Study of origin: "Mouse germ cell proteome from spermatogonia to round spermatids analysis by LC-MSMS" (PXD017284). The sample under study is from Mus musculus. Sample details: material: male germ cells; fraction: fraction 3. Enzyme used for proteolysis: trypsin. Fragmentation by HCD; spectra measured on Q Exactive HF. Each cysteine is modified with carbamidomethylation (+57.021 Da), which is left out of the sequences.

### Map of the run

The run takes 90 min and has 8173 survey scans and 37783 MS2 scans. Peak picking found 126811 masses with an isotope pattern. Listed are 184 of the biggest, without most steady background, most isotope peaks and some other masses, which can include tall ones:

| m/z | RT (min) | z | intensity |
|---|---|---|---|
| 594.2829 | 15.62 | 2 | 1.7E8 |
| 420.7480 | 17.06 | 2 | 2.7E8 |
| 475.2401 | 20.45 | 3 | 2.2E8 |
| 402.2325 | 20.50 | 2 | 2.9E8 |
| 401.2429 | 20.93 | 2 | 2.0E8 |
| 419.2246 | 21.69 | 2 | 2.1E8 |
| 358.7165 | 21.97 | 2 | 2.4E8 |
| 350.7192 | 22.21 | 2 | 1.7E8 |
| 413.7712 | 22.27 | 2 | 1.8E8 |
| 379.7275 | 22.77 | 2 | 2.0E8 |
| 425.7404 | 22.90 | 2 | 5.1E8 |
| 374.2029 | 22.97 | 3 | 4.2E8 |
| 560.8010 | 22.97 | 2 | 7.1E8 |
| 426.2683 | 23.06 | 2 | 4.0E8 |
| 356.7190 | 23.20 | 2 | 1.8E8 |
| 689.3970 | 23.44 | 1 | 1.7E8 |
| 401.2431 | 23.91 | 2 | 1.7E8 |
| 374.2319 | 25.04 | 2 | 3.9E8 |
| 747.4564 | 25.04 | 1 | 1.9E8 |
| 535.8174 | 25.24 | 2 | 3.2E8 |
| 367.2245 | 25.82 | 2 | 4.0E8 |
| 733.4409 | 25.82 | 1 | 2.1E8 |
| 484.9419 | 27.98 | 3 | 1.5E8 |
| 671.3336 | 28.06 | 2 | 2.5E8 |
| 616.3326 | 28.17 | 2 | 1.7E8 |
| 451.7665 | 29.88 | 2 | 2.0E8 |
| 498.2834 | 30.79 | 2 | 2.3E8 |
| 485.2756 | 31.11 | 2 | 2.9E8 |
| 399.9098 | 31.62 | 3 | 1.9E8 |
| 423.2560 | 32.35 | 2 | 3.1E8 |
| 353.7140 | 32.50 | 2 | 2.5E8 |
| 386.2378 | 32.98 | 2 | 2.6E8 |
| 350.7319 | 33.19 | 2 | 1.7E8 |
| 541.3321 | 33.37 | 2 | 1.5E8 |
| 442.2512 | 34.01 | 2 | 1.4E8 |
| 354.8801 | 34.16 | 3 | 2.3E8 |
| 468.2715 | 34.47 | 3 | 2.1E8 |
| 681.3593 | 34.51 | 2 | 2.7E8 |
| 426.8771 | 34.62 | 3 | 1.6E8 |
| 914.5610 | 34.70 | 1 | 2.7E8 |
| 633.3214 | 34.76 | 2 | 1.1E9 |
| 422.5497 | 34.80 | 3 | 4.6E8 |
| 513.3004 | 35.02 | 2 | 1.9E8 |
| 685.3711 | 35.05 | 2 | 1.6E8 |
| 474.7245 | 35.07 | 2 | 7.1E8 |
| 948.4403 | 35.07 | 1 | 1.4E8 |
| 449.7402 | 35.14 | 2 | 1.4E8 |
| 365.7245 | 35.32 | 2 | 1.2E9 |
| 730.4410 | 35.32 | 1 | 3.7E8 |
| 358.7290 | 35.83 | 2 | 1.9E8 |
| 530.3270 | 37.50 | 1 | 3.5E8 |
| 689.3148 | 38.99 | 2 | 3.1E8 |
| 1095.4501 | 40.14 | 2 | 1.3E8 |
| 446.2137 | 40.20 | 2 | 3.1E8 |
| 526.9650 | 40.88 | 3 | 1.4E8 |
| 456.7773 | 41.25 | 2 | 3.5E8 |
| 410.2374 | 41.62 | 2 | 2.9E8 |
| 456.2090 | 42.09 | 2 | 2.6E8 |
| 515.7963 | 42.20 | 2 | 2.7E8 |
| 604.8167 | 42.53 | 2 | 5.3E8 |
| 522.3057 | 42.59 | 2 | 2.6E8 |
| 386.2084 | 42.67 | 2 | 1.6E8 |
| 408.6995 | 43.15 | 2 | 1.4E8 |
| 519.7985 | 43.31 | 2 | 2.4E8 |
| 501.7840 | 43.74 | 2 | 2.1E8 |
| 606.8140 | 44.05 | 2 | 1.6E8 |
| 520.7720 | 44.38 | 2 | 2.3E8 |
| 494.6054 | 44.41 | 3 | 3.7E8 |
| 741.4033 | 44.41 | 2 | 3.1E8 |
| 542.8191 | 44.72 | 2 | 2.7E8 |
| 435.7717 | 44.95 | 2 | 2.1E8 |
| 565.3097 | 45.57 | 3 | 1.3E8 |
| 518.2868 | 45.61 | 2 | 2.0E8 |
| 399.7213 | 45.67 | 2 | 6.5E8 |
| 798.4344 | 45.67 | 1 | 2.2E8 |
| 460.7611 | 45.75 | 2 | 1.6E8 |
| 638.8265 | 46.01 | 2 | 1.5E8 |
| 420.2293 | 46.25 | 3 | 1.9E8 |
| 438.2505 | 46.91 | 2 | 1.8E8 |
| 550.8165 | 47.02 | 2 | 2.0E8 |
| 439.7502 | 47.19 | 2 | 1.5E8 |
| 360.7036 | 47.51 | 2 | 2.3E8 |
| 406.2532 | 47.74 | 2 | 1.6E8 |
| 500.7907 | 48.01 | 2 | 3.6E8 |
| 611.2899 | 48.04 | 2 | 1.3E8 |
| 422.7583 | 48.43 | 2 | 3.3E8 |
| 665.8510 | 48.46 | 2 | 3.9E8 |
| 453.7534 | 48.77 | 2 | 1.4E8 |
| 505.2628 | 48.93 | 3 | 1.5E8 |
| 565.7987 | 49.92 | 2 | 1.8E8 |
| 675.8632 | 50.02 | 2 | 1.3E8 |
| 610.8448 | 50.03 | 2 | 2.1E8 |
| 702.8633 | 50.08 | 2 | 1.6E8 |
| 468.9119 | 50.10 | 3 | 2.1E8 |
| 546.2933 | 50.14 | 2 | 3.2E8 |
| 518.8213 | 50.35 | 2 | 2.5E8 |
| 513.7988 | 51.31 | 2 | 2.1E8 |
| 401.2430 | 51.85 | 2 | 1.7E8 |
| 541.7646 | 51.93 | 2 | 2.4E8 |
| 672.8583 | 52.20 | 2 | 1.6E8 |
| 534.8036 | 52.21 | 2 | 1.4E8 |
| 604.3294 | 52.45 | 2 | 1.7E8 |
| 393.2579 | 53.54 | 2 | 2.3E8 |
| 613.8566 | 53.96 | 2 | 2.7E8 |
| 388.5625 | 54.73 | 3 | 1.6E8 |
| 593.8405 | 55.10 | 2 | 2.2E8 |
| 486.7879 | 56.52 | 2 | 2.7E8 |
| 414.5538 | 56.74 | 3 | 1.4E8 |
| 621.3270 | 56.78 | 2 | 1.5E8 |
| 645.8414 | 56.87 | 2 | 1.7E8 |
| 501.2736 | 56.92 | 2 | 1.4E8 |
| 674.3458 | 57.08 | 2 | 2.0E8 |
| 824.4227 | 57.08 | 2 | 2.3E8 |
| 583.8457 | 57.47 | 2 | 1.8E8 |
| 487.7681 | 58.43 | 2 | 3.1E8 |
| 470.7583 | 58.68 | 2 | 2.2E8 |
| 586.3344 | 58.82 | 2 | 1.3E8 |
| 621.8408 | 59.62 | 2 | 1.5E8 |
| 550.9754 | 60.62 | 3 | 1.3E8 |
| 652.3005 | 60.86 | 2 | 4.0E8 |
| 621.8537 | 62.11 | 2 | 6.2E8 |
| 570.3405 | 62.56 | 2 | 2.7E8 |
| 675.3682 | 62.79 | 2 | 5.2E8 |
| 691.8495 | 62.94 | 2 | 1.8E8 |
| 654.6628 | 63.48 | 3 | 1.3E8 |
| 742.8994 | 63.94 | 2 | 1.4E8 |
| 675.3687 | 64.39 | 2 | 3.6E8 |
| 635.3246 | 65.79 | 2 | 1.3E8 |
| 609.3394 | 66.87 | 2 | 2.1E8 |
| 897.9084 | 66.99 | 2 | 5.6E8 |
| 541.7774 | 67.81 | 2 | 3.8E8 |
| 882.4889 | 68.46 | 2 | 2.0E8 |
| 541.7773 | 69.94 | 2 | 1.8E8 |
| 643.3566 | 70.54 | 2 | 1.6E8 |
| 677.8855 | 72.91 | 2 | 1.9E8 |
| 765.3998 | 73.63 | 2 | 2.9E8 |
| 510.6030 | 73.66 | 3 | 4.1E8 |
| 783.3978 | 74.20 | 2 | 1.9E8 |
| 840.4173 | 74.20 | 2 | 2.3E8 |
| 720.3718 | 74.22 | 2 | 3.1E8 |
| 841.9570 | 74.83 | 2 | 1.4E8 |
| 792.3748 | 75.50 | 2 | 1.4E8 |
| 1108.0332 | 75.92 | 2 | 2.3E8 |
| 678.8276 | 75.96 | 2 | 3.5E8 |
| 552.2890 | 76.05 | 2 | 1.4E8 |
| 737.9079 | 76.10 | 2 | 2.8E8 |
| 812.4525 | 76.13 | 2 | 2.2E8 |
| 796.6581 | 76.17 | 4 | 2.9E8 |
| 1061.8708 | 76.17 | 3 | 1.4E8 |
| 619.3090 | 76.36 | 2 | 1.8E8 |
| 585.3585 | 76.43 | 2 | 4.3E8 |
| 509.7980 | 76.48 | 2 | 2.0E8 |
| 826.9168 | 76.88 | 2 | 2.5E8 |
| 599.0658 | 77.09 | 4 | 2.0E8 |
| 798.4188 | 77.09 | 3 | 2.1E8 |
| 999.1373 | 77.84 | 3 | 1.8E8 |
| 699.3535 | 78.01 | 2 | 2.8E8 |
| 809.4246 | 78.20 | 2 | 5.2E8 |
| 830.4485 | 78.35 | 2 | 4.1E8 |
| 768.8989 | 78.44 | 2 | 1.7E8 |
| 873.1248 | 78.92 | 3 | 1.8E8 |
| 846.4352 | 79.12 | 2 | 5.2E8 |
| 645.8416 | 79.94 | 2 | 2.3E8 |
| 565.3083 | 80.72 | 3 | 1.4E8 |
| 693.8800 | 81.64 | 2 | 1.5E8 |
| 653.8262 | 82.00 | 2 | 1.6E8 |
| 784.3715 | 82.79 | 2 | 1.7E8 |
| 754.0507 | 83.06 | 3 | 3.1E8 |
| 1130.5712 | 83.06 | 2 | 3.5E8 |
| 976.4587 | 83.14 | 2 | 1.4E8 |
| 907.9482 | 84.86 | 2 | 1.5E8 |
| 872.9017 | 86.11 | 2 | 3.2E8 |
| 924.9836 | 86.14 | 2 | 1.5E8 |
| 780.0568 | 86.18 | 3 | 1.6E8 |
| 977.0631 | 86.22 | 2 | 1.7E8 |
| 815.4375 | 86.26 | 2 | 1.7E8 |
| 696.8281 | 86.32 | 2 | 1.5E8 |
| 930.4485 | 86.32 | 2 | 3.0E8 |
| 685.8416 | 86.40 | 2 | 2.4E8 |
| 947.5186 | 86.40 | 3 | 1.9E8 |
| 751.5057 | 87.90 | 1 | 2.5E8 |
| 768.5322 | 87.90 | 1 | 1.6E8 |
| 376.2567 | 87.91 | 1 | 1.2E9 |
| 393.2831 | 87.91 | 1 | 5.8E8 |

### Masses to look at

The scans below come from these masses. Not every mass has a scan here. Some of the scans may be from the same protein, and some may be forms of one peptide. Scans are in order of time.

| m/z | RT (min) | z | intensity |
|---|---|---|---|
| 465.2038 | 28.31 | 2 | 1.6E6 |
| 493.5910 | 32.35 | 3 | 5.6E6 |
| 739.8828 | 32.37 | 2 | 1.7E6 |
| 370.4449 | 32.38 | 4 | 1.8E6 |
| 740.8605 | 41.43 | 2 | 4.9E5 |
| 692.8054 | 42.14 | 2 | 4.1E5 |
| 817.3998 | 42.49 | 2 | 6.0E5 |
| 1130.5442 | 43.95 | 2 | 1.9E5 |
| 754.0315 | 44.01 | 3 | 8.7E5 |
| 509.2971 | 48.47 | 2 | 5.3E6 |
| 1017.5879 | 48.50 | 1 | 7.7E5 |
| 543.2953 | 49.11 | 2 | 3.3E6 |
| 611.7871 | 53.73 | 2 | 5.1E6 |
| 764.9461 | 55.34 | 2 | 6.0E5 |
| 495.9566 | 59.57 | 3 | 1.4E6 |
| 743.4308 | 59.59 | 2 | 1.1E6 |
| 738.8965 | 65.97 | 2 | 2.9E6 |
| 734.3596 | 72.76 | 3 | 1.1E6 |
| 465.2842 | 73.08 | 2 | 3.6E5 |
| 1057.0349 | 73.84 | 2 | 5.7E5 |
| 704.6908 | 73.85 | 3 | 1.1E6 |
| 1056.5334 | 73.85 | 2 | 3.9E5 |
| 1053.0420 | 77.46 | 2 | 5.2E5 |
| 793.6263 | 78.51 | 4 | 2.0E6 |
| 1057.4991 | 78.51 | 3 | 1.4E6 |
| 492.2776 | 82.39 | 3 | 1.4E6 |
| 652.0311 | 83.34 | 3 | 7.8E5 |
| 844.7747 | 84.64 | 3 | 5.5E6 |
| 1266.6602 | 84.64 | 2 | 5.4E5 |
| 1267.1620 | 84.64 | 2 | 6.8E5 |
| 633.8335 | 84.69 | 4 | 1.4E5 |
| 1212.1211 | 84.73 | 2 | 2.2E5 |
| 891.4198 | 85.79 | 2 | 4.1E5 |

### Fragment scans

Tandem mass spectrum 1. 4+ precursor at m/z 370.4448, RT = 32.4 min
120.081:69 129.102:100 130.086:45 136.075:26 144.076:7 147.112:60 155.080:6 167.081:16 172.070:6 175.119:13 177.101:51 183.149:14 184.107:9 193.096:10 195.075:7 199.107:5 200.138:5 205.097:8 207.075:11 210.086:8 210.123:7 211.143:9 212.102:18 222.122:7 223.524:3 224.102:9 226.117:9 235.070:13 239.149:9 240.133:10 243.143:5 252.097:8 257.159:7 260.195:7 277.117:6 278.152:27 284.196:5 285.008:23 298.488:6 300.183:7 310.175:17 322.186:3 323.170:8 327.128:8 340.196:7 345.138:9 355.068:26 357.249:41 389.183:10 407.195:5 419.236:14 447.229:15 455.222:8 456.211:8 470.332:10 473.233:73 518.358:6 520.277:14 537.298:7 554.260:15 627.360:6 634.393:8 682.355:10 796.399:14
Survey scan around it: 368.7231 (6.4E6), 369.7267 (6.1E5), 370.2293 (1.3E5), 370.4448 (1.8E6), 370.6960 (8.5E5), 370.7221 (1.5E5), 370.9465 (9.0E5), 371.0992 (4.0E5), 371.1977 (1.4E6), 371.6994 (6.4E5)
Assignment: KQTDIPNKFEMK 99%
Source protein: E3 ubiquitin-protein ligase NEDD4 (Nedd4, P46935)
Interpreted peaks: y1-H2O at 129.102 | b4 at 473.233 | b2-H2O(2+) at 120.081 | y1 at 147.112 | y1-NH3 at 130.086 | y2 at 278.152 | y7(2+) at 447.229 | y4 at 554.260 | y6 at 796.399 | y3-H2O at 389.183 | b2-NH3 at 240.133 | y5 at 682.355 | b2-H2O at 239.149 | int QTD at 345.138 | b4-NH3 at 456.211 | int QTD-H2O at 327.128 | b4-H2O at 455.222 | b2 at 257.159 | b3-H2O at 340.196 | y7(3+) at 298.488 | y3 at 407.195

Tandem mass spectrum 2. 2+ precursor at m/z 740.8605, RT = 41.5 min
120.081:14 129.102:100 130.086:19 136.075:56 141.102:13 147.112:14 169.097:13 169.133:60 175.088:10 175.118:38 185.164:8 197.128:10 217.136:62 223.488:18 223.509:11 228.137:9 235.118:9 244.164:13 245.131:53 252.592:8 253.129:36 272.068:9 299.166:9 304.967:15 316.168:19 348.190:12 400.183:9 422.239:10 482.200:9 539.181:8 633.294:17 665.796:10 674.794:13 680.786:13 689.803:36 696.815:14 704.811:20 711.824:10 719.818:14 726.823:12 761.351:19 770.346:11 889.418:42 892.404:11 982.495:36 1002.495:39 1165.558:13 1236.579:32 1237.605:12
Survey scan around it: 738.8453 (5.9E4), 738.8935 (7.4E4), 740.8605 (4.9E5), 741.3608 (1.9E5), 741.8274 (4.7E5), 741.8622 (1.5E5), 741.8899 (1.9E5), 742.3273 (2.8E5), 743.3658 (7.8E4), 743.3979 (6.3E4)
Assignment: IMAYLQQEQSNR 99%
Source protein: Nuclear receptor subfamily 5 group A member 2 (Nr5a2, P45448)
Interpreted peaks: a2 at 217.136 | imm. Y at 136.075 | b2 at 245.131 | y7 at 889.418 | y8 at 1002.495 | y1 at 175.118 | y10 at 1236.579 | y6 at 761.351 | b3 at 316.168 | y5 at 633.294 | y9 at 1165.558 | int AYL at 348.190

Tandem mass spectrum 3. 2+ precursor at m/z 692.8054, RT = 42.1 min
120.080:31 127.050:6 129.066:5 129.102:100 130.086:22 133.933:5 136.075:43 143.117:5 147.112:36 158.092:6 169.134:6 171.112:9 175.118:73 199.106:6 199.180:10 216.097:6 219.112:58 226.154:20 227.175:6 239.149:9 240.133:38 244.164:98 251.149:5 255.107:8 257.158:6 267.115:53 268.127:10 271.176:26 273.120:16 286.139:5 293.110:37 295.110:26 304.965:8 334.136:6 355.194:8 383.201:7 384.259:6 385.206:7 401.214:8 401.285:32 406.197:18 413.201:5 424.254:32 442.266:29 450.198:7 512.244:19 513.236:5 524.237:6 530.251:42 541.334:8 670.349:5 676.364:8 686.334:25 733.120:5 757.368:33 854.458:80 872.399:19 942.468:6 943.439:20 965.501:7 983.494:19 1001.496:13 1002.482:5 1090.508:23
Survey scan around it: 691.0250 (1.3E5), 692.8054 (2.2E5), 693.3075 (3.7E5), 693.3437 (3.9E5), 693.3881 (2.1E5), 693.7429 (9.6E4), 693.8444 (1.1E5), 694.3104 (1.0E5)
Assignment: YMFADAPNHYR 99%
Source protein: TBC1 domain family, member 22B (Tbc1d22b, Q80VE5)
Interpreted peaks: y1 at 175.118 | a2 at 267.115 | imm. Y at 136.075 | y6 at 757.368 | imm. F at 120.080 | b2 at 295.110 | y5 at 686.334 | y9 at 1090.508 | y8 at 943.439 | y7 at 872.399 | y1-NH3 at 158.092 | int FAD at 334.136

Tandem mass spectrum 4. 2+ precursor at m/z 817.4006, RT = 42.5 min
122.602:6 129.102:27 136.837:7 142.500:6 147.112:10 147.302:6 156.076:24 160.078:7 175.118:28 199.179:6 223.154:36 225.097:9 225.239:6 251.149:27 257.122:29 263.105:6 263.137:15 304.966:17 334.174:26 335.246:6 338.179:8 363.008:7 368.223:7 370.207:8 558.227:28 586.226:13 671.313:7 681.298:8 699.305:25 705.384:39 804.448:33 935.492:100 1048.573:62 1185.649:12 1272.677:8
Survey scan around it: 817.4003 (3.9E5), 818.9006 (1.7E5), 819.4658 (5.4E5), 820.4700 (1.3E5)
Assignment: MTESHLMVTSQTLR 99%
Source protein: DCC-interacting protein 13-beta (Appl2, Q8K3G9)
Interpreted peaks: y8 at 935.492 | y9 at 1048.573 | y6 at 705.384 | int HL-CO at 223.154 | y7 at 804.448 | y1 at 175.118 | a5 at 558.227 | int HL at 251.149 | b6 at 699.305 | b5 at 586.226 | y10 at 1185.649 | int SH at 225.097 | int SHL at 338.179 | b6-H2O at 681.298 | y11 at 1272.677 | a6 at 671.313

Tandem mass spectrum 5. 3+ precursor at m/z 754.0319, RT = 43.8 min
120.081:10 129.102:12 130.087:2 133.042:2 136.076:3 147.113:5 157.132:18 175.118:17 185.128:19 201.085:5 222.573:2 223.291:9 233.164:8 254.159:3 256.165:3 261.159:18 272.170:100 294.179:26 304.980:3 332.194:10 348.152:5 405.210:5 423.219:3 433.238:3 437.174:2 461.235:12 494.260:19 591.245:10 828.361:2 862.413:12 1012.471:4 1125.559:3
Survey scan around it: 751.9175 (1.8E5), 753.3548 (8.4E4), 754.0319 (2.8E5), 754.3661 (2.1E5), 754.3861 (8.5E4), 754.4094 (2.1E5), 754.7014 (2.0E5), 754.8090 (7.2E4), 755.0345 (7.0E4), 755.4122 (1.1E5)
Assignment: LAAAEQYHQILCPGPSHDPR 90%
Source protein: Protein-lysine N-trimethyltransferase SMYD5 (Smyd5, Q3TYX3)
Interpreted peaks: y2 at 272.170 | b2 at 185.128 | a2 at 157.132 | y1 at 175.118 | y8 at 862.413 | int PGPSHD at 591.245 | int AE at 201.085 | b9 at 1012.471 | b10 at 1125.559 | y2-H2O at 254.159 | b3 at 256.165 | imm. Y at 136.076 | int PSHD at 437.174 | imm. C(cam) at 133.042

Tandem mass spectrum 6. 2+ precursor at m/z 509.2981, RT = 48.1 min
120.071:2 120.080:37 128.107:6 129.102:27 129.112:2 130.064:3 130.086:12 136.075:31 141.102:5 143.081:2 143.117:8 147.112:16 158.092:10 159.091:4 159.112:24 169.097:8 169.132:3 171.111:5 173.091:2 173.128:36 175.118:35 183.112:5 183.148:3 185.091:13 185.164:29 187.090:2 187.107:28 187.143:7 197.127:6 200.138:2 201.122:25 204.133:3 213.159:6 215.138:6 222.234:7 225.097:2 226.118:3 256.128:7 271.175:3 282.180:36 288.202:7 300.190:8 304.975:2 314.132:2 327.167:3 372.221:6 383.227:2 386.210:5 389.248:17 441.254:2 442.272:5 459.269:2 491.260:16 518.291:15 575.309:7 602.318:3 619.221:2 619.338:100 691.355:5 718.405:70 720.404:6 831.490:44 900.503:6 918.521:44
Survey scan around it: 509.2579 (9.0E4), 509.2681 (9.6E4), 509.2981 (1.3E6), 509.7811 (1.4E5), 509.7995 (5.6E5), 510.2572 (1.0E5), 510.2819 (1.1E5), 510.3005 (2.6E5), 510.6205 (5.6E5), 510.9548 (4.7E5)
Assignment: VSLVTETLR 99%
Source protein: S phase cyclin A-associated protein in the ER (Scaper, F8VQ70)
Interpreted peaks: y5 at 619.338 | y6 at 718.405 | y7 at 831.490 | y8 at 918.521 | b3-H2O at 282.180 | int SL-CO at 173.128 | y1 at 175.118 | int LV-CO at 185.164 | b2 at 187.107 | int SL at 201.122 | a2 at 159.112 | y3 at 389.248 | y4 at 518.291 | y1-NH3 at 158.092 | b2-H2O at 169.097 | b3 at 300.190 | int TL-CO at 187.143 | y2 at 288.202 | int LV at 213.159 | int TL at 215.138 | y8-H2O at 900.503 | y3-NH3 at 372.221 | int TL-H2O at 197.127 | int SL-H2O at 183.112 | y2-NH3 at 271.175 | imm. R at 129.112

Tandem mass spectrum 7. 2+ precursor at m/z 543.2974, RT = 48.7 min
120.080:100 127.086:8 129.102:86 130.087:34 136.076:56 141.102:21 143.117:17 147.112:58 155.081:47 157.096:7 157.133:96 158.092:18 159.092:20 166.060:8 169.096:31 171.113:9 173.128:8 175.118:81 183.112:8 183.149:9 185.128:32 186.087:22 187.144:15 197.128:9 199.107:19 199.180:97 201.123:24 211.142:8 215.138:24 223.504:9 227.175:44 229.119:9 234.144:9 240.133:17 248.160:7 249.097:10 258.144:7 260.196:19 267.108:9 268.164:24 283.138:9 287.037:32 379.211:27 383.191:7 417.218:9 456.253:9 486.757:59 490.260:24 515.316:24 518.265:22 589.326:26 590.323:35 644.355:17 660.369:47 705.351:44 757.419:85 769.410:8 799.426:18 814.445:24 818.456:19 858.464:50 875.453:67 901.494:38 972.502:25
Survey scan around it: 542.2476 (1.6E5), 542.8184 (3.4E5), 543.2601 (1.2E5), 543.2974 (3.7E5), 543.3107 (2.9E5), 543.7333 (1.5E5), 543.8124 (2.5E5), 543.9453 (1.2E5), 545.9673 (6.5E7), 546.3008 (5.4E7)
Assignment: IPGIDLNSTR 99%
Source protein: Hect domain and RLD 3 (Herc3, A6H6S0)
Interpreted peaks: y1 at 175.118 | y8 at 875.453 | y9(2+) at 486.757 | y6 at 705.351 | y5 at 590.323 | y9 at 972.502 | b3 at 268.164 | y1-NH3 at 158.092 | a2 at 183.149 | b2 at 211.142

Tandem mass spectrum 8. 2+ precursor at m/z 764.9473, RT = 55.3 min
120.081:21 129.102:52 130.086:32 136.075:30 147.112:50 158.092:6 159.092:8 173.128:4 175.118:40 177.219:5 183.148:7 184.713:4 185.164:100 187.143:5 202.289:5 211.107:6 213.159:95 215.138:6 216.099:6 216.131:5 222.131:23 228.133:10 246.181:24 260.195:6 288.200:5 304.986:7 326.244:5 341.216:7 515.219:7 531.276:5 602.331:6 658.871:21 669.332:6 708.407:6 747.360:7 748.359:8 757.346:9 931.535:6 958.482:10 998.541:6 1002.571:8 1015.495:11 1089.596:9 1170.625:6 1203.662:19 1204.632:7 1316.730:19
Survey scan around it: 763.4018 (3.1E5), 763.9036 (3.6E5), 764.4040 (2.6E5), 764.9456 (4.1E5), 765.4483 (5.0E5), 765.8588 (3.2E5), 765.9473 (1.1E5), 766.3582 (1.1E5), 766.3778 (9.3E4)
Assignment: IVLNSADKELSLVK 99%
Source protein: Kinesin-like protein KIF15 (Kif15, Q6P9L6)
Interpreted peaks: a2 at 185.164 | b2 at 213.159 | y1-H2O at 129.102 | y1 at 147.112 | y1-NH3 at 130.086 | y2 at 246.181 | y12(2+) at 658.871 | y11 at 1203.662 | y12 at 1316.730 | int LN at 228.133 | y10 at 1089.596 | y9 at 1002.571 | y13(2+) at 708.407 | y8 at 931.535 | y11(2+) at 602.331 | b11 at 1170.625 | b3 at 326.244

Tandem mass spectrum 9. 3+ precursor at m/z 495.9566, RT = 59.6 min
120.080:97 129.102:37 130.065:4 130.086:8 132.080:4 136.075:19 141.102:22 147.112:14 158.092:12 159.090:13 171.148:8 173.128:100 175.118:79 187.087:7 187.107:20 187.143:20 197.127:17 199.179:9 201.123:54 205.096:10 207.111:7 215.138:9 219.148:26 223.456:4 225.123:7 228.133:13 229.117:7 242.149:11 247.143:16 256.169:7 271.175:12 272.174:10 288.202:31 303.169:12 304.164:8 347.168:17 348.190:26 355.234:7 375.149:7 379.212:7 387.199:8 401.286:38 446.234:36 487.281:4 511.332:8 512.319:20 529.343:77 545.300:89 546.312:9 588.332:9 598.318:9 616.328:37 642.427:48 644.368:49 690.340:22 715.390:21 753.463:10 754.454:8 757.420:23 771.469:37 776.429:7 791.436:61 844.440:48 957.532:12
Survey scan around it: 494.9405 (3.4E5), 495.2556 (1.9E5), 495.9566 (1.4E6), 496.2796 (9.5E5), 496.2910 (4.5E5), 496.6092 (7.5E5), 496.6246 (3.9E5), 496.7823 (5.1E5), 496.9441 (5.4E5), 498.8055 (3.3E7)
Assignment: KLSASEVEIQLIR 99%
Source protein: Centrosomal protein of 85 kDa (Cep85, Q8BMK0)
Interpreted peaks: y1 at 175.118 | y4 at 529.343 | b8 at 844.440 | y5 at 642.427 | y3 at 401.286 | b6 at 616.328 | y6 at 771.469 | y2 at 288.202 | b7 at 715.390 | y4-NH3 at 512.319 | y1-NH3 at 158.092 | y2-NH3 at 271.175 | y6-H2O at 753.463 | b6-H2O at 598.318 | a6 at 588.332 | y4-H2O at 511.332 | int IQL at 355.234 | int SASE at 375.149 | b5 at 487.281
Likely co-fragmented peptide: SLFVVVGDR, charge 2, m/z 496.28; its peaks: b2 at 201.123 | y3 at 347.168 | b3 at 348.190 | y4 at 446.234 | y5 at 545.300 | y6 at 644.368 | y7 at 791.436

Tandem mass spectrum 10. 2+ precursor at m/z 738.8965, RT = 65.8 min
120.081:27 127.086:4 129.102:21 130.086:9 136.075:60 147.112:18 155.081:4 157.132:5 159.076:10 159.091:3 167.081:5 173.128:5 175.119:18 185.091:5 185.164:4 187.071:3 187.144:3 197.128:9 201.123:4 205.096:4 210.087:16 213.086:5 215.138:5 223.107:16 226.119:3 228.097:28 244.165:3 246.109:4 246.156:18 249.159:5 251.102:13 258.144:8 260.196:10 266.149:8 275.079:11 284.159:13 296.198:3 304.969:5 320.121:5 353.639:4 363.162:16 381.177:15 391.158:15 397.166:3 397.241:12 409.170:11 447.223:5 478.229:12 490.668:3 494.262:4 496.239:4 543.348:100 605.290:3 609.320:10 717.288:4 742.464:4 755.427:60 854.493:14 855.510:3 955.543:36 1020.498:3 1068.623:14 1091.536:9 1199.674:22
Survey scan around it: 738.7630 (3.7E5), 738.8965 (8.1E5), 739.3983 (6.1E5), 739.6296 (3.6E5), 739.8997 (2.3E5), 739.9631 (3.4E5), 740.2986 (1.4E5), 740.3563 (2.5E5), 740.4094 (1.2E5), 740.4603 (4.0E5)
Assignment: ASSYITVPDPSVLK 99%
Source protein: Scm polycomb group protein like 2 (Scml2, B1AVB3)
Interpreted peaks: y5 at 543.348 | y7 at 755.427 | imm. Y at 136.075 | y9 at 955.543 | b3-H2O at 228.097 | y1-H2O at 129.102 | y1 at 147.112 | int SY-CO at 223.107 | a4 at 381.177 | b4-H2O at 391.158 | y8 at 854.493 | y10 at 1068.623 | int PSV at 284.159 | int SY at 251.102 | int PSVL at 397.241 | b4 at 409.170 | y2 at 260.196 | int PDPSVL at 609.320 | b2 at 159.076 | y1-NH3 at 130.086 | int VP at 197.128 | int PSV-H2O at 266.149 | int PS-H2O at 167.081 | int PS at 185.091 | int TV-CO at 173.128 | int PD at 213.086 | int IT at 215.138 | int PDPSV at 496.239 | b3 at 246.109 | int TV at 201.123 | int IT-CO at 187.144 | b6-H2O at 605.290

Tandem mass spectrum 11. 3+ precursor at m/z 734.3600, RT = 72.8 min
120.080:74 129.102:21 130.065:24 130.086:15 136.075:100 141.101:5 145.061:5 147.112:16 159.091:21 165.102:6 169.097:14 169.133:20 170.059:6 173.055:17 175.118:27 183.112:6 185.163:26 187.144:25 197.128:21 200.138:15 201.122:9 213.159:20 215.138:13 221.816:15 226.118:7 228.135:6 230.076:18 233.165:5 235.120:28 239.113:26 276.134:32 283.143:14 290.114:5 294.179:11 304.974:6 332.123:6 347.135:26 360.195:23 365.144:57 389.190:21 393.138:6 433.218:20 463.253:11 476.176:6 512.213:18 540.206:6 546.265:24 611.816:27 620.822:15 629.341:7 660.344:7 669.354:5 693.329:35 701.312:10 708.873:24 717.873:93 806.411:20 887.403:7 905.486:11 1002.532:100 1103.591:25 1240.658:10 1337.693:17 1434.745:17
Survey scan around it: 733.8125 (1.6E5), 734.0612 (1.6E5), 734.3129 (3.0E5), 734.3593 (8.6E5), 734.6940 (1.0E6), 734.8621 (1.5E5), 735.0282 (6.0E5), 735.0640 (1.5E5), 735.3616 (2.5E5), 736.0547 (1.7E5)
Assignment: GN(+0.98)GYFQVPPHTPVIFGEAGGR 98%
Source protein: WD repeat-containing protein 48 (Wdr48, Q8BH57)
Interpreted peaks: y10 at 1002.532 | imm. Y at 136.075 | y14(2+) at 717.873 | imm. F at 120.080 | a4 at 365.144 | y7 at 693.329 | int FQ at 276.134 | int PH at 235.120 | y12-H2O(2+) at 611.816 | y1 at 175.118 | int VI-CO at 185.163 | int HT at 239.113 | y11 at 1103.591 | y14-H2O(2+) at 708.873 | y6 at 546.265 | y4 at 360.195 | int VP at 197.128 | int PPHT at 433.218 | y8 at 806.411 | int VI at 213.159 | int VP-CO at 169.133 | b3 at 230.076 | a5 at 512.213 | y14 at 1434.745 | b2 at 173.055 | y13 at 1337.693 | y12(2+) at 620.822 | int QV-CO at 200.138 | y9 at 905.486 | int VPP at 294.179 | y13-H2O(2+) at 660.344 | int PPHTPV at 629.341 | b5 at 540.206 | b4 at 393.138 | int QV at 228.135 | y13(2+) at 669.354 | a2 at 145.061

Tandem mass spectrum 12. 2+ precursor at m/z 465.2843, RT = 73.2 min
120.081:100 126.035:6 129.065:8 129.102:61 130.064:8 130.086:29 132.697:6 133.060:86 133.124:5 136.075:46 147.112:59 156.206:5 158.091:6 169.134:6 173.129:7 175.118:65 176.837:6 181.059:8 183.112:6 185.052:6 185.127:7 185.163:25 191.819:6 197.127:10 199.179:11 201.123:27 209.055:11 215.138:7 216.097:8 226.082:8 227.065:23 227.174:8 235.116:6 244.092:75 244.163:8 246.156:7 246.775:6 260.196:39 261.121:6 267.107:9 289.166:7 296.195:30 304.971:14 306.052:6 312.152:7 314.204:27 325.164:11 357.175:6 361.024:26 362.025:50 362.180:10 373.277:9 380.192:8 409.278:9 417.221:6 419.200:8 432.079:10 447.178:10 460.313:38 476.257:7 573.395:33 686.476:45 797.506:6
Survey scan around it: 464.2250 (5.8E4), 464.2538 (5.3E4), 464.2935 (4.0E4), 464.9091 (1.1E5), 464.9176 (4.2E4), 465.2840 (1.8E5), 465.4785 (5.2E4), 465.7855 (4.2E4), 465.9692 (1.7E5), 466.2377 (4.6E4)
Assignment: DQLLSLLK 99%
Source protein: DEP domain-containing protein 7 (Depdc7, Q91WS7)
Interpreted peaks: b2 at 244.092 | y1-H2O at 129.102 | y1 at 147.112 | y6 at 686.476 | y2 at 260.196 | y4 at 460.313 | y5 at 573.395 | int LLS-H2O at 296.195 | y1-NH3 at 130.086 | int LLS at 314.204 | b2-NH3 at 227.065 | y3 at 373.277 | b2-H2O at 226.082 | a2 at 216.097 | b3 at 357.175 | y7-NH3 at 797.506

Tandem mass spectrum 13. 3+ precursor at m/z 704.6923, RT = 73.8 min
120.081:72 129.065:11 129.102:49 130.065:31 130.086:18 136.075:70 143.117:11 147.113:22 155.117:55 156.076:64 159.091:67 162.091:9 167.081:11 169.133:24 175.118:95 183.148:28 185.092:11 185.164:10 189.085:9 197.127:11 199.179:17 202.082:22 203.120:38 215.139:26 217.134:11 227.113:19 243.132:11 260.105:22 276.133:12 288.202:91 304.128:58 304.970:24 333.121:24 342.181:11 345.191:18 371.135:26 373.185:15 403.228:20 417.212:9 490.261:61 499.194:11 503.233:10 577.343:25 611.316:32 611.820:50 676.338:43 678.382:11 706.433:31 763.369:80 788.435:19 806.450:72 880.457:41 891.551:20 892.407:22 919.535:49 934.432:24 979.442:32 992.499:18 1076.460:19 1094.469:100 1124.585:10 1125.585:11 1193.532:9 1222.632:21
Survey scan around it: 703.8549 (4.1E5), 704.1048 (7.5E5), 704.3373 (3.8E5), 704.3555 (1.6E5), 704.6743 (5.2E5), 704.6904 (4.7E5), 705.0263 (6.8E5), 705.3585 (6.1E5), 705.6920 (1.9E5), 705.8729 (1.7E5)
Assignment: LLNHVTQLVDSESWSLDR 99%
Source protein: Sister chromatid cohesion protein DCC1 (DSCC1, Q14AI0)
Interpreted peaks: y9 at 1094.469 | y1 at 175.118 | y6 at 763.369 | b7 at 806.450 | imm. W at 159.091 | y4 at 490.261 | b8 at 919.535 | y5 at 676.338 | y8 at 979.442 | b5 at 577.343 | y7 at 892.407 | y3 at 403.228 | b7-H2O at 788.435 | y9-H2O at 1076.460 | a2 at 199.179 | y6-H2O(2+) at 373.185 | y10 at 1193.532

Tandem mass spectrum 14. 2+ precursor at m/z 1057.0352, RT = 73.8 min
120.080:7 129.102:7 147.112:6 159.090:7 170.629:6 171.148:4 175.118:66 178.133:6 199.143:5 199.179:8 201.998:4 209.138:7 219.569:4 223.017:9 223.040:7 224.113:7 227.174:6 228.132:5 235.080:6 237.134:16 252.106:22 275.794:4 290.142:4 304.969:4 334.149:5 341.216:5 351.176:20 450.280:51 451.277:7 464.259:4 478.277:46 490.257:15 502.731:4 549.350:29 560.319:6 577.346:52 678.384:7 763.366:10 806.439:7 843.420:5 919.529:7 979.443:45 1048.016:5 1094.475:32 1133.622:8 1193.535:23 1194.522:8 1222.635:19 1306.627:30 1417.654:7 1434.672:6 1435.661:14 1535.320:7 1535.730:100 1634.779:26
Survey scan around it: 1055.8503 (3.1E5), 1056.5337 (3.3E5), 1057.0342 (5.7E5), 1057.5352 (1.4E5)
Assignment: LLNHVTQLVDSESWSLDR via the M+1 peak 99%
Source protein: Sister chromatid cohesion protein DCC1 (DSCC1, Q14AI0)
Interpreted peaks: y13 at 1535.730 | y1 at 175.118 | b5 at 577.346 | a4 at 450.280 | b4 at 478.277 | y8 at 979.443 | y9 at 1094.475 | y11 at 1306.627 | a5 at 549.350 | y14 at 1634.779 | y10 at 1193.535 | int NH at 252.106 | int NHV at 351.176 | int HV at 237.134 | y4 at 490.257 | y6 at 763.366 | a2 at 199.179 | b10 at 1133.622 | b7 at 806.439 | int HV-CO at 209.138 | b6 at 678.384 | int NH-CO at 224.113 | b8 at 919.529 | y12-NH3 at 1417.654 | imm. W at 159.090 | b2 at 227.174 | b5-NH3 at 560.319 | y12 at 1434.672 | b3 at 341.216 | precursor-NH3(2+) at 1048.016 | int LN at 228.132 | int LNHV at 464.259 | y2 at 290.142

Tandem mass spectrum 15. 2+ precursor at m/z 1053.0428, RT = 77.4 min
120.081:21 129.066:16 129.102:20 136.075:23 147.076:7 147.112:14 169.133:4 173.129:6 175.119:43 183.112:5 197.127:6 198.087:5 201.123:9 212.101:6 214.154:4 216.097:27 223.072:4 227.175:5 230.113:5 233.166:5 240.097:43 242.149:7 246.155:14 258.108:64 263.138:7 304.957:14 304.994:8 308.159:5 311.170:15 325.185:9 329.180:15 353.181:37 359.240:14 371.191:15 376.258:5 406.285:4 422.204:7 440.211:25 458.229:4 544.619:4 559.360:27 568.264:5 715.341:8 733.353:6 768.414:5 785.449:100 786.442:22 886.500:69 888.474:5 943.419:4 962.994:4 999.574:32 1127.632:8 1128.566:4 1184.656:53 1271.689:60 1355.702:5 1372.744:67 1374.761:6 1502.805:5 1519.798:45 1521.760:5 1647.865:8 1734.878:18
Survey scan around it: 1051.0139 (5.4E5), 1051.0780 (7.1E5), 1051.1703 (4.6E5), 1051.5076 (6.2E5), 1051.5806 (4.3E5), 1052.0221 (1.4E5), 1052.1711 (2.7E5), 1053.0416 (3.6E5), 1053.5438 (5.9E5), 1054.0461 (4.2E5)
Assignment: EQLSQFTSGQITPESLLAR 99%
Source protein: Kinesin-like protein KIF15 (Kif15, Q6P9L6)
Interpreted peaks: y7 at 785.449 | y8 at 886.500 | y13 at 1372.744 | b2 at 258.108 | y12 at 1271.689 | y11 at 1184.656 | y14 at 1519.798 | b2-H2O at 240.097 | y1 at 175.119 | b3-H2O at 353.181 | y9 at 999.574 | y5 at 559.360 | int SQ at 216.097 | b4-H2O at 440.211 | imm. F at 120.081 | y16 at 1734.878 | b3 at 371.191 | int QLS at 329.180 | int QLS-H2O at 311.170 | y3 at 359.240 | y2 at 246.155 | int LS at 201.123 | y10 at 1127.632 | y15 at 1647.865 | b6-H2O at 715.341 | int QL at 242.149 | b6 at 733.353 | int LS-CO at 173.129 | int LL at 227.175 | b5-H2O at 568.264 | y7-NH3 at 768.414 | y14-NH3 at 1502.805 | a2 at 230.113 | int LS-H2O at 183.112 | y13-NH3 at 1355.702 | int SQ-H2O at 198.087 | b4 at 458.229 | int QL-CO at 214.154

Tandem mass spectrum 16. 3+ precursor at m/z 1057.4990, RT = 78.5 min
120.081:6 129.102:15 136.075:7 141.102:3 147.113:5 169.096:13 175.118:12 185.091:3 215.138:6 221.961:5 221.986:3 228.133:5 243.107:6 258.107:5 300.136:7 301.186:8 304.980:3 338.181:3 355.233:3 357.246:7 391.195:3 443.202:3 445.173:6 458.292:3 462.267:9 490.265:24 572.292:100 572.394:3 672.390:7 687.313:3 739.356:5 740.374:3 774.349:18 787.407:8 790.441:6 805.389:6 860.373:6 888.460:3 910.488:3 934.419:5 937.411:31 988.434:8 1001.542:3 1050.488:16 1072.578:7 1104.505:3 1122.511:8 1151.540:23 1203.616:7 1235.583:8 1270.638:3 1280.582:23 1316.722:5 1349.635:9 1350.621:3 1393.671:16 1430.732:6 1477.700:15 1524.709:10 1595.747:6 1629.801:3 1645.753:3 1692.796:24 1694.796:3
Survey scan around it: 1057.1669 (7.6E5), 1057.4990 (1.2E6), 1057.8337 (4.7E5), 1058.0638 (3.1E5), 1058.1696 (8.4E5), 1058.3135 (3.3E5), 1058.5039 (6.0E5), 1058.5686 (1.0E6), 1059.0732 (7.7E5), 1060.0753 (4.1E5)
Assignment: KFDVPSMESTLNQPAMLETLYSDPHYR via the M+1 peak 99%
Source protein: Centrosomal protein of 85 kDa (Cep85, Q8BMK0)
Interpreted peaks: y4 at 572.292 | y7 at 937.411 | y14 at 1692.796 | b4 at 490.265 | y9 at 1151.540 | y10 at 1280.582 | y6 at 774.349 | y8 at 1050.488 | y11 at 1393.671 | b13 at 1477.700 | int PA at 169.096 | y1 at 175.118 | y12 at 1524.709 | b12 at 1349.635 | a4 at 462.267 | b10 at 1122.511 | b11 at 1235.583 | int PAM at 300.136 | imm. Y at 136.075 | imm. F at 120.081 | int TL at 215.138 | b7 at 805.389 | y13 at 1595.747 | int PSME at 445.173 | int NQ at 243.107 | int LN at 228.133 | b13(2+) at 739.356 | b8 at 934.419 | y5 at 687.313 | y2 at 338.181 | int PA-CO at 141.102 | b10-H2O at 1104.505 | int PS at 185.091 | b3 at 391.195

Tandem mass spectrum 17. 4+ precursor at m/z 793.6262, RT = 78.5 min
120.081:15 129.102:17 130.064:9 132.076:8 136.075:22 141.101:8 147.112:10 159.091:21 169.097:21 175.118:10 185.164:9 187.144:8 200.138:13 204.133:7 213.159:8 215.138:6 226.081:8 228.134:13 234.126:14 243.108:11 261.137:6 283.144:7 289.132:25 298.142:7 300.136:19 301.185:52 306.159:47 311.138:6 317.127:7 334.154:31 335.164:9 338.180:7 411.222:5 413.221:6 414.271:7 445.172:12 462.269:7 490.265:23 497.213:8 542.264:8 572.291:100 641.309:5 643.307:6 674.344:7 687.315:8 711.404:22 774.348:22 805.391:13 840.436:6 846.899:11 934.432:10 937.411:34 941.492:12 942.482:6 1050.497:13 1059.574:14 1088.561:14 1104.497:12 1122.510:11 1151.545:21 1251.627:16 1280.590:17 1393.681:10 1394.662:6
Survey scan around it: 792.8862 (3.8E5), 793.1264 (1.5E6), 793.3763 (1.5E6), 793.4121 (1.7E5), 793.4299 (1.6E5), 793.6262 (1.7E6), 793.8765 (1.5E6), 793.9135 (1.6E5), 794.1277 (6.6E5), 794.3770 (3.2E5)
Assignment: KFDVPSMESTLNQPAMLETLYSDPHYR via the M+2 peak 98%
Source protein: Centrosomal protein of 85 kDa (Cep85, Q8BMK0)
Interpreted peaks: y4 at 572.291 | y7 at 937.411 | b4 at 490.265 | y6 at 774.348 | imm. Y at 136.075 | int PA at 169.097 | y9 at 1151.545 | int PAM at 300.136 | y10 at 1280.590 | imm. F at 120.081 | int LN at 228.134 | b7 at 805.391 | y8 at 1050.497 | int LN-CO at 200.138 | int PSME at 445.172 | b10-H2O at 1104.497 | b10 at 1122.510 | y14(2+) at 846.899 | int NQ at 243.108 | y11 at 1393.681 | y1 at 175.118 | b8 at 934.432 | y5-H2O(2+) at 335.164 | int TL-CO at 187.144 | y5 at 687.315 | int PAMLE at 542.264 | int PA-CO at 141.101 | b6 at 674.344 | a4 at 462.269 | y2 at 338.180 | int PAML at 413.221 | int PAMLET at 643.307 | int TL at 215.138

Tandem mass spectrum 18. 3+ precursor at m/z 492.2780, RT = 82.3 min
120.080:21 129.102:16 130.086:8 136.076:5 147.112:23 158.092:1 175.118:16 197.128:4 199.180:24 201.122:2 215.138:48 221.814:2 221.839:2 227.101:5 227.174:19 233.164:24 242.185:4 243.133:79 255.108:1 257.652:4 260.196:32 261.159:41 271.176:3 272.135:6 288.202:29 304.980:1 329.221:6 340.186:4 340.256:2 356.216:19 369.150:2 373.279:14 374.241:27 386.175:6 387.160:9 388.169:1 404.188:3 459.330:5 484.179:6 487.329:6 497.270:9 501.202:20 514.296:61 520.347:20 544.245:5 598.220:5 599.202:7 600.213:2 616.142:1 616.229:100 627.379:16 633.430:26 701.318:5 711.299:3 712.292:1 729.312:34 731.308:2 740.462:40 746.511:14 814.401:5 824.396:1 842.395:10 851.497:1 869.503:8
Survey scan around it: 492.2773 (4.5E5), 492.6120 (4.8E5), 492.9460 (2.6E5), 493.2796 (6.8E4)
Assignment: RDNN(+0.98)DLLLFILK 65% or RDN(+0.98)NDLLLFILK 35%
The doubt is over which residue is modified.
Source protein: DNA replication licensing factor MCM2 (Mcm2, P97310)
Interpreted peaks, taking the likeliest candidate: b5 at 616.229 | b6 at 729.312 | y2 at 260.196 | int LLF at 374.241 | y5 at 633.430 | y1 at 147.112 | imm. F at 120.080 | y4 at 520.347 | b4 at 501.202 | y1-H2O at 129.102 | y6 at 746.511 | y3 at 373.279 | b7 at 842.395 | y1-NH3 at 130.086 | b5-NH3 at 599.202 | b3 at 386.175 | b2 at 272.135 | b4-NH3 at 484.179 | int LLLF at 487.329 | a7 at 814.401 | a6 at 701.318 | b5-H2O at 598.220 | y2-H2O at 242.185 | b6-H2O at 711.299 | int LLL at 340.256 | b3-NH3 at 369.150 | b2-NH3 at 255.108 | b6-NH3 at 712.292

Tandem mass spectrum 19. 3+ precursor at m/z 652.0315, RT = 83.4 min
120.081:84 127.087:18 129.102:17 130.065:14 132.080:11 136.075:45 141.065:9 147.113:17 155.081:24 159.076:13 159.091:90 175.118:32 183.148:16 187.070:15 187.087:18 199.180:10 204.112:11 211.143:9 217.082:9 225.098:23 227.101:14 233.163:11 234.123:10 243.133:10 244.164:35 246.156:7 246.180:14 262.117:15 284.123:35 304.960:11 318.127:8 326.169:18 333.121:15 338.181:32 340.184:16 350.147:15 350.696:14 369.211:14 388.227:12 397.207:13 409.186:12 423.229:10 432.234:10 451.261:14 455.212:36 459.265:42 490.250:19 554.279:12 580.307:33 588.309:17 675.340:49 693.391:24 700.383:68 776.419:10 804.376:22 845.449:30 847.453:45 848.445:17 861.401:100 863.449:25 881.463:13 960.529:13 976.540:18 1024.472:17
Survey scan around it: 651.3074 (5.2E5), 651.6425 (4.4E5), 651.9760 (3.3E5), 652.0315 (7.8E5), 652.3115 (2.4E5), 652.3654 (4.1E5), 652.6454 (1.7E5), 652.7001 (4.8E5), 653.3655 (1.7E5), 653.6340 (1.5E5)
Assignment: SHILELTSIIFPIDEVK 99%
Source protein: Beclin 1-associated autophagy-related key regulator (Atg14, Q8CDJ3)
Interpreted peaks: imm. F at 120.081 | y6 at 700.383 | y7 at 847.453 | int PIDE at 455.212 | b5 at 580.307 | b3 at 338.181 | b8-H2O at 863.449 | b6 at 693.391 | b2 at 225.098 | y4 at 490.250 | b9-H2O at 976.540 | int PID at 326.169 | y1-H2O at 129.102 | y1 at 147.113 | b4 at 451.261 | y6(2+) at 350.696 | y2 at 246.180 | y8 at 960.529 | b8 at 881.463 | int PIDEV at 554.279 | b7-H2O at 776.419 | b8-H2O(2+) at 432.234

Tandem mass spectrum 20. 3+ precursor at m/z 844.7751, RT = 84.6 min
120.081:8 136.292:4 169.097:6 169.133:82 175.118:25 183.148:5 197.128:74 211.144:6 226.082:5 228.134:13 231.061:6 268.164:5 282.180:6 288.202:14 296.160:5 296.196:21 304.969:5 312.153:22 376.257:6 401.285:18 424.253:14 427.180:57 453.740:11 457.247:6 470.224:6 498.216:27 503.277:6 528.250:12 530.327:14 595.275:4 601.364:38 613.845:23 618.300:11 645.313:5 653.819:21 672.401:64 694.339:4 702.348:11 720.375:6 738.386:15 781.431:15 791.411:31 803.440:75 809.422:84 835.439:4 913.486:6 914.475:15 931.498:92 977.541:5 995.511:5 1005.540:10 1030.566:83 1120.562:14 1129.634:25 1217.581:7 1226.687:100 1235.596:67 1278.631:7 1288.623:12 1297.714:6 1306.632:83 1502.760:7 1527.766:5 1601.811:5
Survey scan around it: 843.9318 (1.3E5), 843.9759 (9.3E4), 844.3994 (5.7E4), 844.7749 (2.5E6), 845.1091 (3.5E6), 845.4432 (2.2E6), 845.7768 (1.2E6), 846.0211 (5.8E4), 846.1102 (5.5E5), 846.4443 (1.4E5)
Assignment: ENQRPLAPVDDAPVVQMAAEILR 99%
Source protein: Transforming acidic coiled-coil-containing protein 3 (Tacc3, Q9JJ11)
Interpreted peaks: y11 at 1226.687 | y8 at 931.498 | b7 at 809.422 | y9 at 1030.566 | b12 at 1306.632 | int PV-CO at 169.133 | y7 at 803.440 | int PV at 197.128 | b11 at 1235.596 | y6 at 672.401 | int PVDD at 427.180 | y5 at 601.364 | b7-H2O at 791.411 | int PVDDA at 498.216 | y10 at 1129.634 | y1 at 175.118 | y11(2+) at 613.845 | int PVD at 312.153 | b12(2+) at 653.819 | int PVV at 296.196 | y3 at 401.285 | a7 at 781.431 | b6 at 738.386 | y8-NH3 at 914.475 | y4 at 530.327 | y2 at 288.202 | int PVVQ at 424.253 | b10 at 1120.562 | int VQ at 228.134 | b4 at 528.250 | b12-H2O at 1288.623 | b8(2+) at 453.740 | b13(2+) at 702.348 | b11(2+) at 618.300 | b9 at 1005.540 | b11-H2O at 1217.581 | a12 at 1278.631 | b14 at 1502.760 | y8-H2O(2+) at 457.247 | b6-H2O at 720.375 | y12 at 1297.714 | b9(2+) at 503.277 | int AP at 169.097 | int PLA at 282.180 | int DD at 231.061 | int PL at 211.144 | y8-H2O at 913.486 | int PL-CO at 183.148 | b15 at 1601.811 | int APV at 268.164 | a9 at 977.541 | y14 at 1527.766 | b2-H2O at 226.082

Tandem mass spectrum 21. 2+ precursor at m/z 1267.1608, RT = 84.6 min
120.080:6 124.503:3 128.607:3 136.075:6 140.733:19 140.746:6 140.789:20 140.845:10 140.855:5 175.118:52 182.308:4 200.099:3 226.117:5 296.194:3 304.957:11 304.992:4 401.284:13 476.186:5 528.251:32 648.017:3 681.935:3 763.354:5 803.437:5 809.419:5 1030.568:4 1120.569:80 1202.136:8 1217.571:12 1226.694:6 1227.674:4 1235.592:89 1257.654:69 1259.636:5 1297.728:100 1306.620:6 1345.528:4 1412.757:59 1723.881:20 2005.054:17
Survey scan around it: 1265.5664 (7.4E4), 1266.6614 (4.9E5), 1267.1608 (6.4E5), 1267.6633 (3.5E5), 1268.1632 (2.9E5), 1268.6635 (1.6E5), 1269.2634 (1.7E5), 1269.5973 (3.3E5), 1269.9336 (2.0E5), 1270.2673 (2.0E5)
Assignment: ENQRPLAPVDDAPVVQMAAEILR via the M+1 peak 90%
Source protein: Transforming acidic coiled-coil-containing protein 3 (Tacc3, Q9JJ11)
Interpreted peaks: y12 at 1297.728 | b11 at 1235.592 | b10 at 1120.569 | precursor-H2O(2+) at 1257.654 | y13 at 1412.757 | y1 at 175.118 | b4 at 528.251 | y16 at 1723.881 | y19 at 2005.054 | y3 at 401.284 | b11-H2O at 1217.571 | y22(2+) at 1202.136 | b12 at 1306.620 | y11 at 1226.694 | b7 at 809.419 | y7 at 803.437 | y9 at 1030.568 | int PVV at 296.194

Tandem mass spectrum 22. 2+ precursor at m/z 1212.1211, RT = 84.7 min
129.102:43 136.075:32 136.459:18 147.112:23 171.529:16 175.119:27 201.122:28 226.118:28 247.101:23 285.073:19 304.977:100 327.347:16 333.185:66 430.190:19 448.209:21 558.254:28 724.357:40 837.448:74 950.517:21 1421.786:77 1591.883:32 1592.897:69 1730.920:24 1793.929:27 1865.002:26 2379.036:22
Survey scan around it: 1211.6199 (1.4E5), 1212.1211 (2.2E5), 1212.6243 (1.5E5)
Assignment: ADKDQASDGLSSALLILYLDSAR via the M+1 peak 99%
Source protein: Extended synaptotagmin-2 (Esyt2, Q3TZZ7)
Interpreted peaks: y13 at 1421.786 | y7 at 837.448 | y15 isotope at 1592.897 | y3 at 333.185 | y6 at 724.357 | imm. Y at 136.075 | y15 at 1591.883 | b5 at 558.254 | int LS at 201.122 | y1 at 175.119 | y17 at 1793.929 | y18 at 1865.002 | y4 at 448.209 | y8 at 950.517 | b4 at 430.190

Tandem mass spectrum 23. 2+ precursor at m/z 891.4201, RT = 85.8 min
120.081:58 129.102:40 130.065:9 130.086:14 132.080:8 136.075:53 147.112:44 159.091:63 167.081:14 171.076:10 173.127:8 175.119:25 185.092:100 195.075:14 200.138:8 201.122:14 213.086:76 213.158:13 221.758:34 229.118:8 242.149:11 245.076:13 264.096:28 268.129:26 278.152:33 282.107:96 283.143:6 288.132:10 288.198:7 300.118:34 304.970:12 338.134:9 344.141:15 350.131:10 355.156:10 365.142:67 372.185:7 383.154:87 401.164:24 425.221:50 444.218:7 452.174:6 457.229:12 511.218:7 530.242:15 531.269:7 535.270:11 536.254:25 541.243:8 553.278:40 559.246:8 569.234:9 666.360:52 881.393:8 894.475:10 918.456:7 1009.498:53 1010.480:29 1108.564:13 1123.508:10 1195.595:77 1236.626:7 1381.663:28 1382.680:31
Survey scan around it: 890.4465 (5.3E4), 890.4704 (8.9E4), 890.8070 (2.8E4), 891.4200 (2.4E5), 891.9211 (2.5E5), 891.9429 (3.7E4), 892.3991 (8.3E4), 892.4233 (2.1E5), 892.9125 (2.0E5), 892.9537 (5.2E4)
Assignment: DPSTWSVDEVIQFMK 99%
Source protein: Scm polycomb group protein like 2 (Scml2, B1AVB3)
Interpreted peaks: a2 at 185.092 | b3-H2O at 282.107 | b4-H2O at 383.154 | y10 at 1195.595 | b2 at 213.086 | imm. W at 159.091 | imm. F at 120.081 | y8 at 1009.498 | y5 at 666.360 | y3 at 425.221 | y1 at 147.112 | y1-H2O at 129.102 | y4 at 553.278 | b3 at 300.118 | y2 at 278.152 | y11 at 1381.663 | y4-NH3 at 536.254 | b4 at 401.164 | int VDE at 344.141 | b2-H2O at 195.075 | int EV-CO at 201.122 | y1-NH3 at 130.086 | int DE at 245.076 | y9 at 1108.564 | int VI at 213.158 | int DEVI at 457.229 | int IQ at 242.149 | y4-H2O at 535.270 | y7 at 894.475 | int TW at 288.132 | b5-H2O at 569.234 | int EV at 229.118 | int PSTWS at 559.246

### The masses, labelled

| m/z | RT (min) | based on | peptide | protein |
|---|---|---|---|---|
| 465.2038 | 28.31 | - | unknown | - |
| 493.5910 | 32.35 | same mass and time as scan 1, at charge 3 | KQTDIPNKFEMK | Nedd4 |
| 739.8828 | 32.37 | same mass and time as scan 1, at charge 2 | KQTDIPNKFEMK | Nedd4 |
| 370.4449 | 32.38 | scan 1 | KQTDIPNKFEMK | Nedd4 |
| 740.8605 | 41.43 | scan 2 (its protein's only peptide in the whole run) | IMAYLQQEQSNR | Nr5a2 (rests on one peptide) |
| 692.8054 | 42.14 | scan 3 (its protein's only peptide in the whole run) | YMFADAPNHYR | Tbc1d22b (rests on one peptide) |
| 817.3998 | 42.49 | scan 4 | MTESHLMVTSQTLR | Appl2 |
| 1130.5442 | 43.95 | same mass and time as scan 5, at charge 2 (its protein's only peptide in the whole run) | LAAAEQYHQILCPGPSHDPR | Smyd5 (rests on one peptide) |
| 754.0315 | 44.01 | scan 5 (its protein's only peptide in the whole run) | LAAAEQYHQILCPGPSHDPR | Smyd5 (rests on one peptide) |
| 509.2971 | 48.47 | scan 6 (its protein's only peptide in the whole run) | VSLVTETLR | Scaper (rests on one peptide) |
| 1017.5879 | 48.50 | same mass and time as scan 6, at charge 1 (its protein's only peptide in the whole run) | VSLVTETLR | Scaper (rests on one peptide) |
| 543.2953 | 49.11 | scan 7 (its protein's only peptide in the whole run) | IPGIDLNSTR | Herc3 (rests on one peptide) |
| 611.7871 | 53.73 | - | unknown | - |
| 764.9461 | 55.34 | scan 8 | IVLNSADKELSLVK | Kif15 |
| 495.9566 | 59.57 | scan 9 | KLSASEVEIQLIR | Cep85 |
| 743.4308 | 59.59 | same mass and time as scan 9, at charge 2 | KLSASEVEIQLIR | Cep85 |
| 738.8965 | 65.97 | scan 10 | ASSYITVPDPSVLK | Scml2 |
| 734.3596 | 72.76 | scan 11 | GN(+0.98)GYFQVPPHTPVIFGEAGGR | Wdr48 |
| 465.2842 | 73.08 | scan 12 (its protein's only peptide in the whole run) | DQLLSLLK | Depdc7 (rests on one peptide) |
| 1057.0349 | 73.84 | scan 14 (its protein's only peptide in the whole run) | LLNHVTQLVDSESWSLDR via the M+1 peak | DSCC1 (rests on one peptide) |
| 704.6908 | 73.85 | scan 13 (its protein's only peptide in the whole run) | LLNHVTQLVDSESWSLDR | DSCC1 (rests on one peptide) |
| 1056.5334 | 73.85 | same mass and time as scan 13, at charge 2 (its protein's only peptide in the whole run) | LLNHVTQLVDSESWSLDR | DSCC1 (rests on one peptide) |
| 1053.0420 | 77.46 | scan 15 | EQLSQFTSGQITPESLLAR | Kif15 |
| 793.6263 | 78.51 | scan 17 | KFDVPSMESTLNQPAMLETLYSDPHYR via the M+2 peak | Cep85 |
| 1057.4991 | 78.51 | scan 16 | KFDVPSMESTLNQPAMLETLYSDPHYR via the M+1 peak | Cep85 |
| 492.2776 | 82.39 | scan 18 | RDNN(+0.98)DLLLFILK (site uncertain) | Mcm2 |
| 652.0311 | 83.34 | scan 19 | SHILELTSIIFPIDEVK | Atg14 |
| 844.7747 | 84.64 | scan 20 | ENQRPLAPVDDAPVVQMAAEILR | Tacc3 |
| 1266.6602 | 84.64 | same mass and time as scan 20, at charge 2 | ENQRPLAPVDDAPVVQMAAEILR | Tacc3 |
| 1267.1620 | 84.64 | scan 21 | ENQRPLAPVDDAPVVQMAAEILR via the M+1 peak | Tacc3 |
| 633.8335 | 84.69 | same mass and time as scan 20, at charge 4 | ENQRPLAPVDDAPVVQMAAEILR | Tacc3 |
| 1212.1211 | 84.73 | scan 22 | ADKDQASDGLSSALLILYLDSAR via the M+1 peak | Esyt2 |
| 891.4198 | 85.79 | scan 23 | DPSTWSVDEVIQFMK | Scml2 |

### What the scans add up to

- Scans 8 and 15: 2 peptides of Kinesin-like protein KIF15 (Kif15, Q6P9L6). These scans cover residues 389-407 and 805-818 of its 1387 residues.
- Scans 9, 16 and 17: 2 peptides of Centrosomal protein of 85 kDa (Cep85, Q8BMK0). These scans cover residues 177-203 and 414-426 of its 761 residues.
- Scans 10 and 23: 2 peptides of Scm polycomb group protein like 2 (Scml2, B1AVB3). These scans cover residues 903-916 and 922-936 of its 969 residues.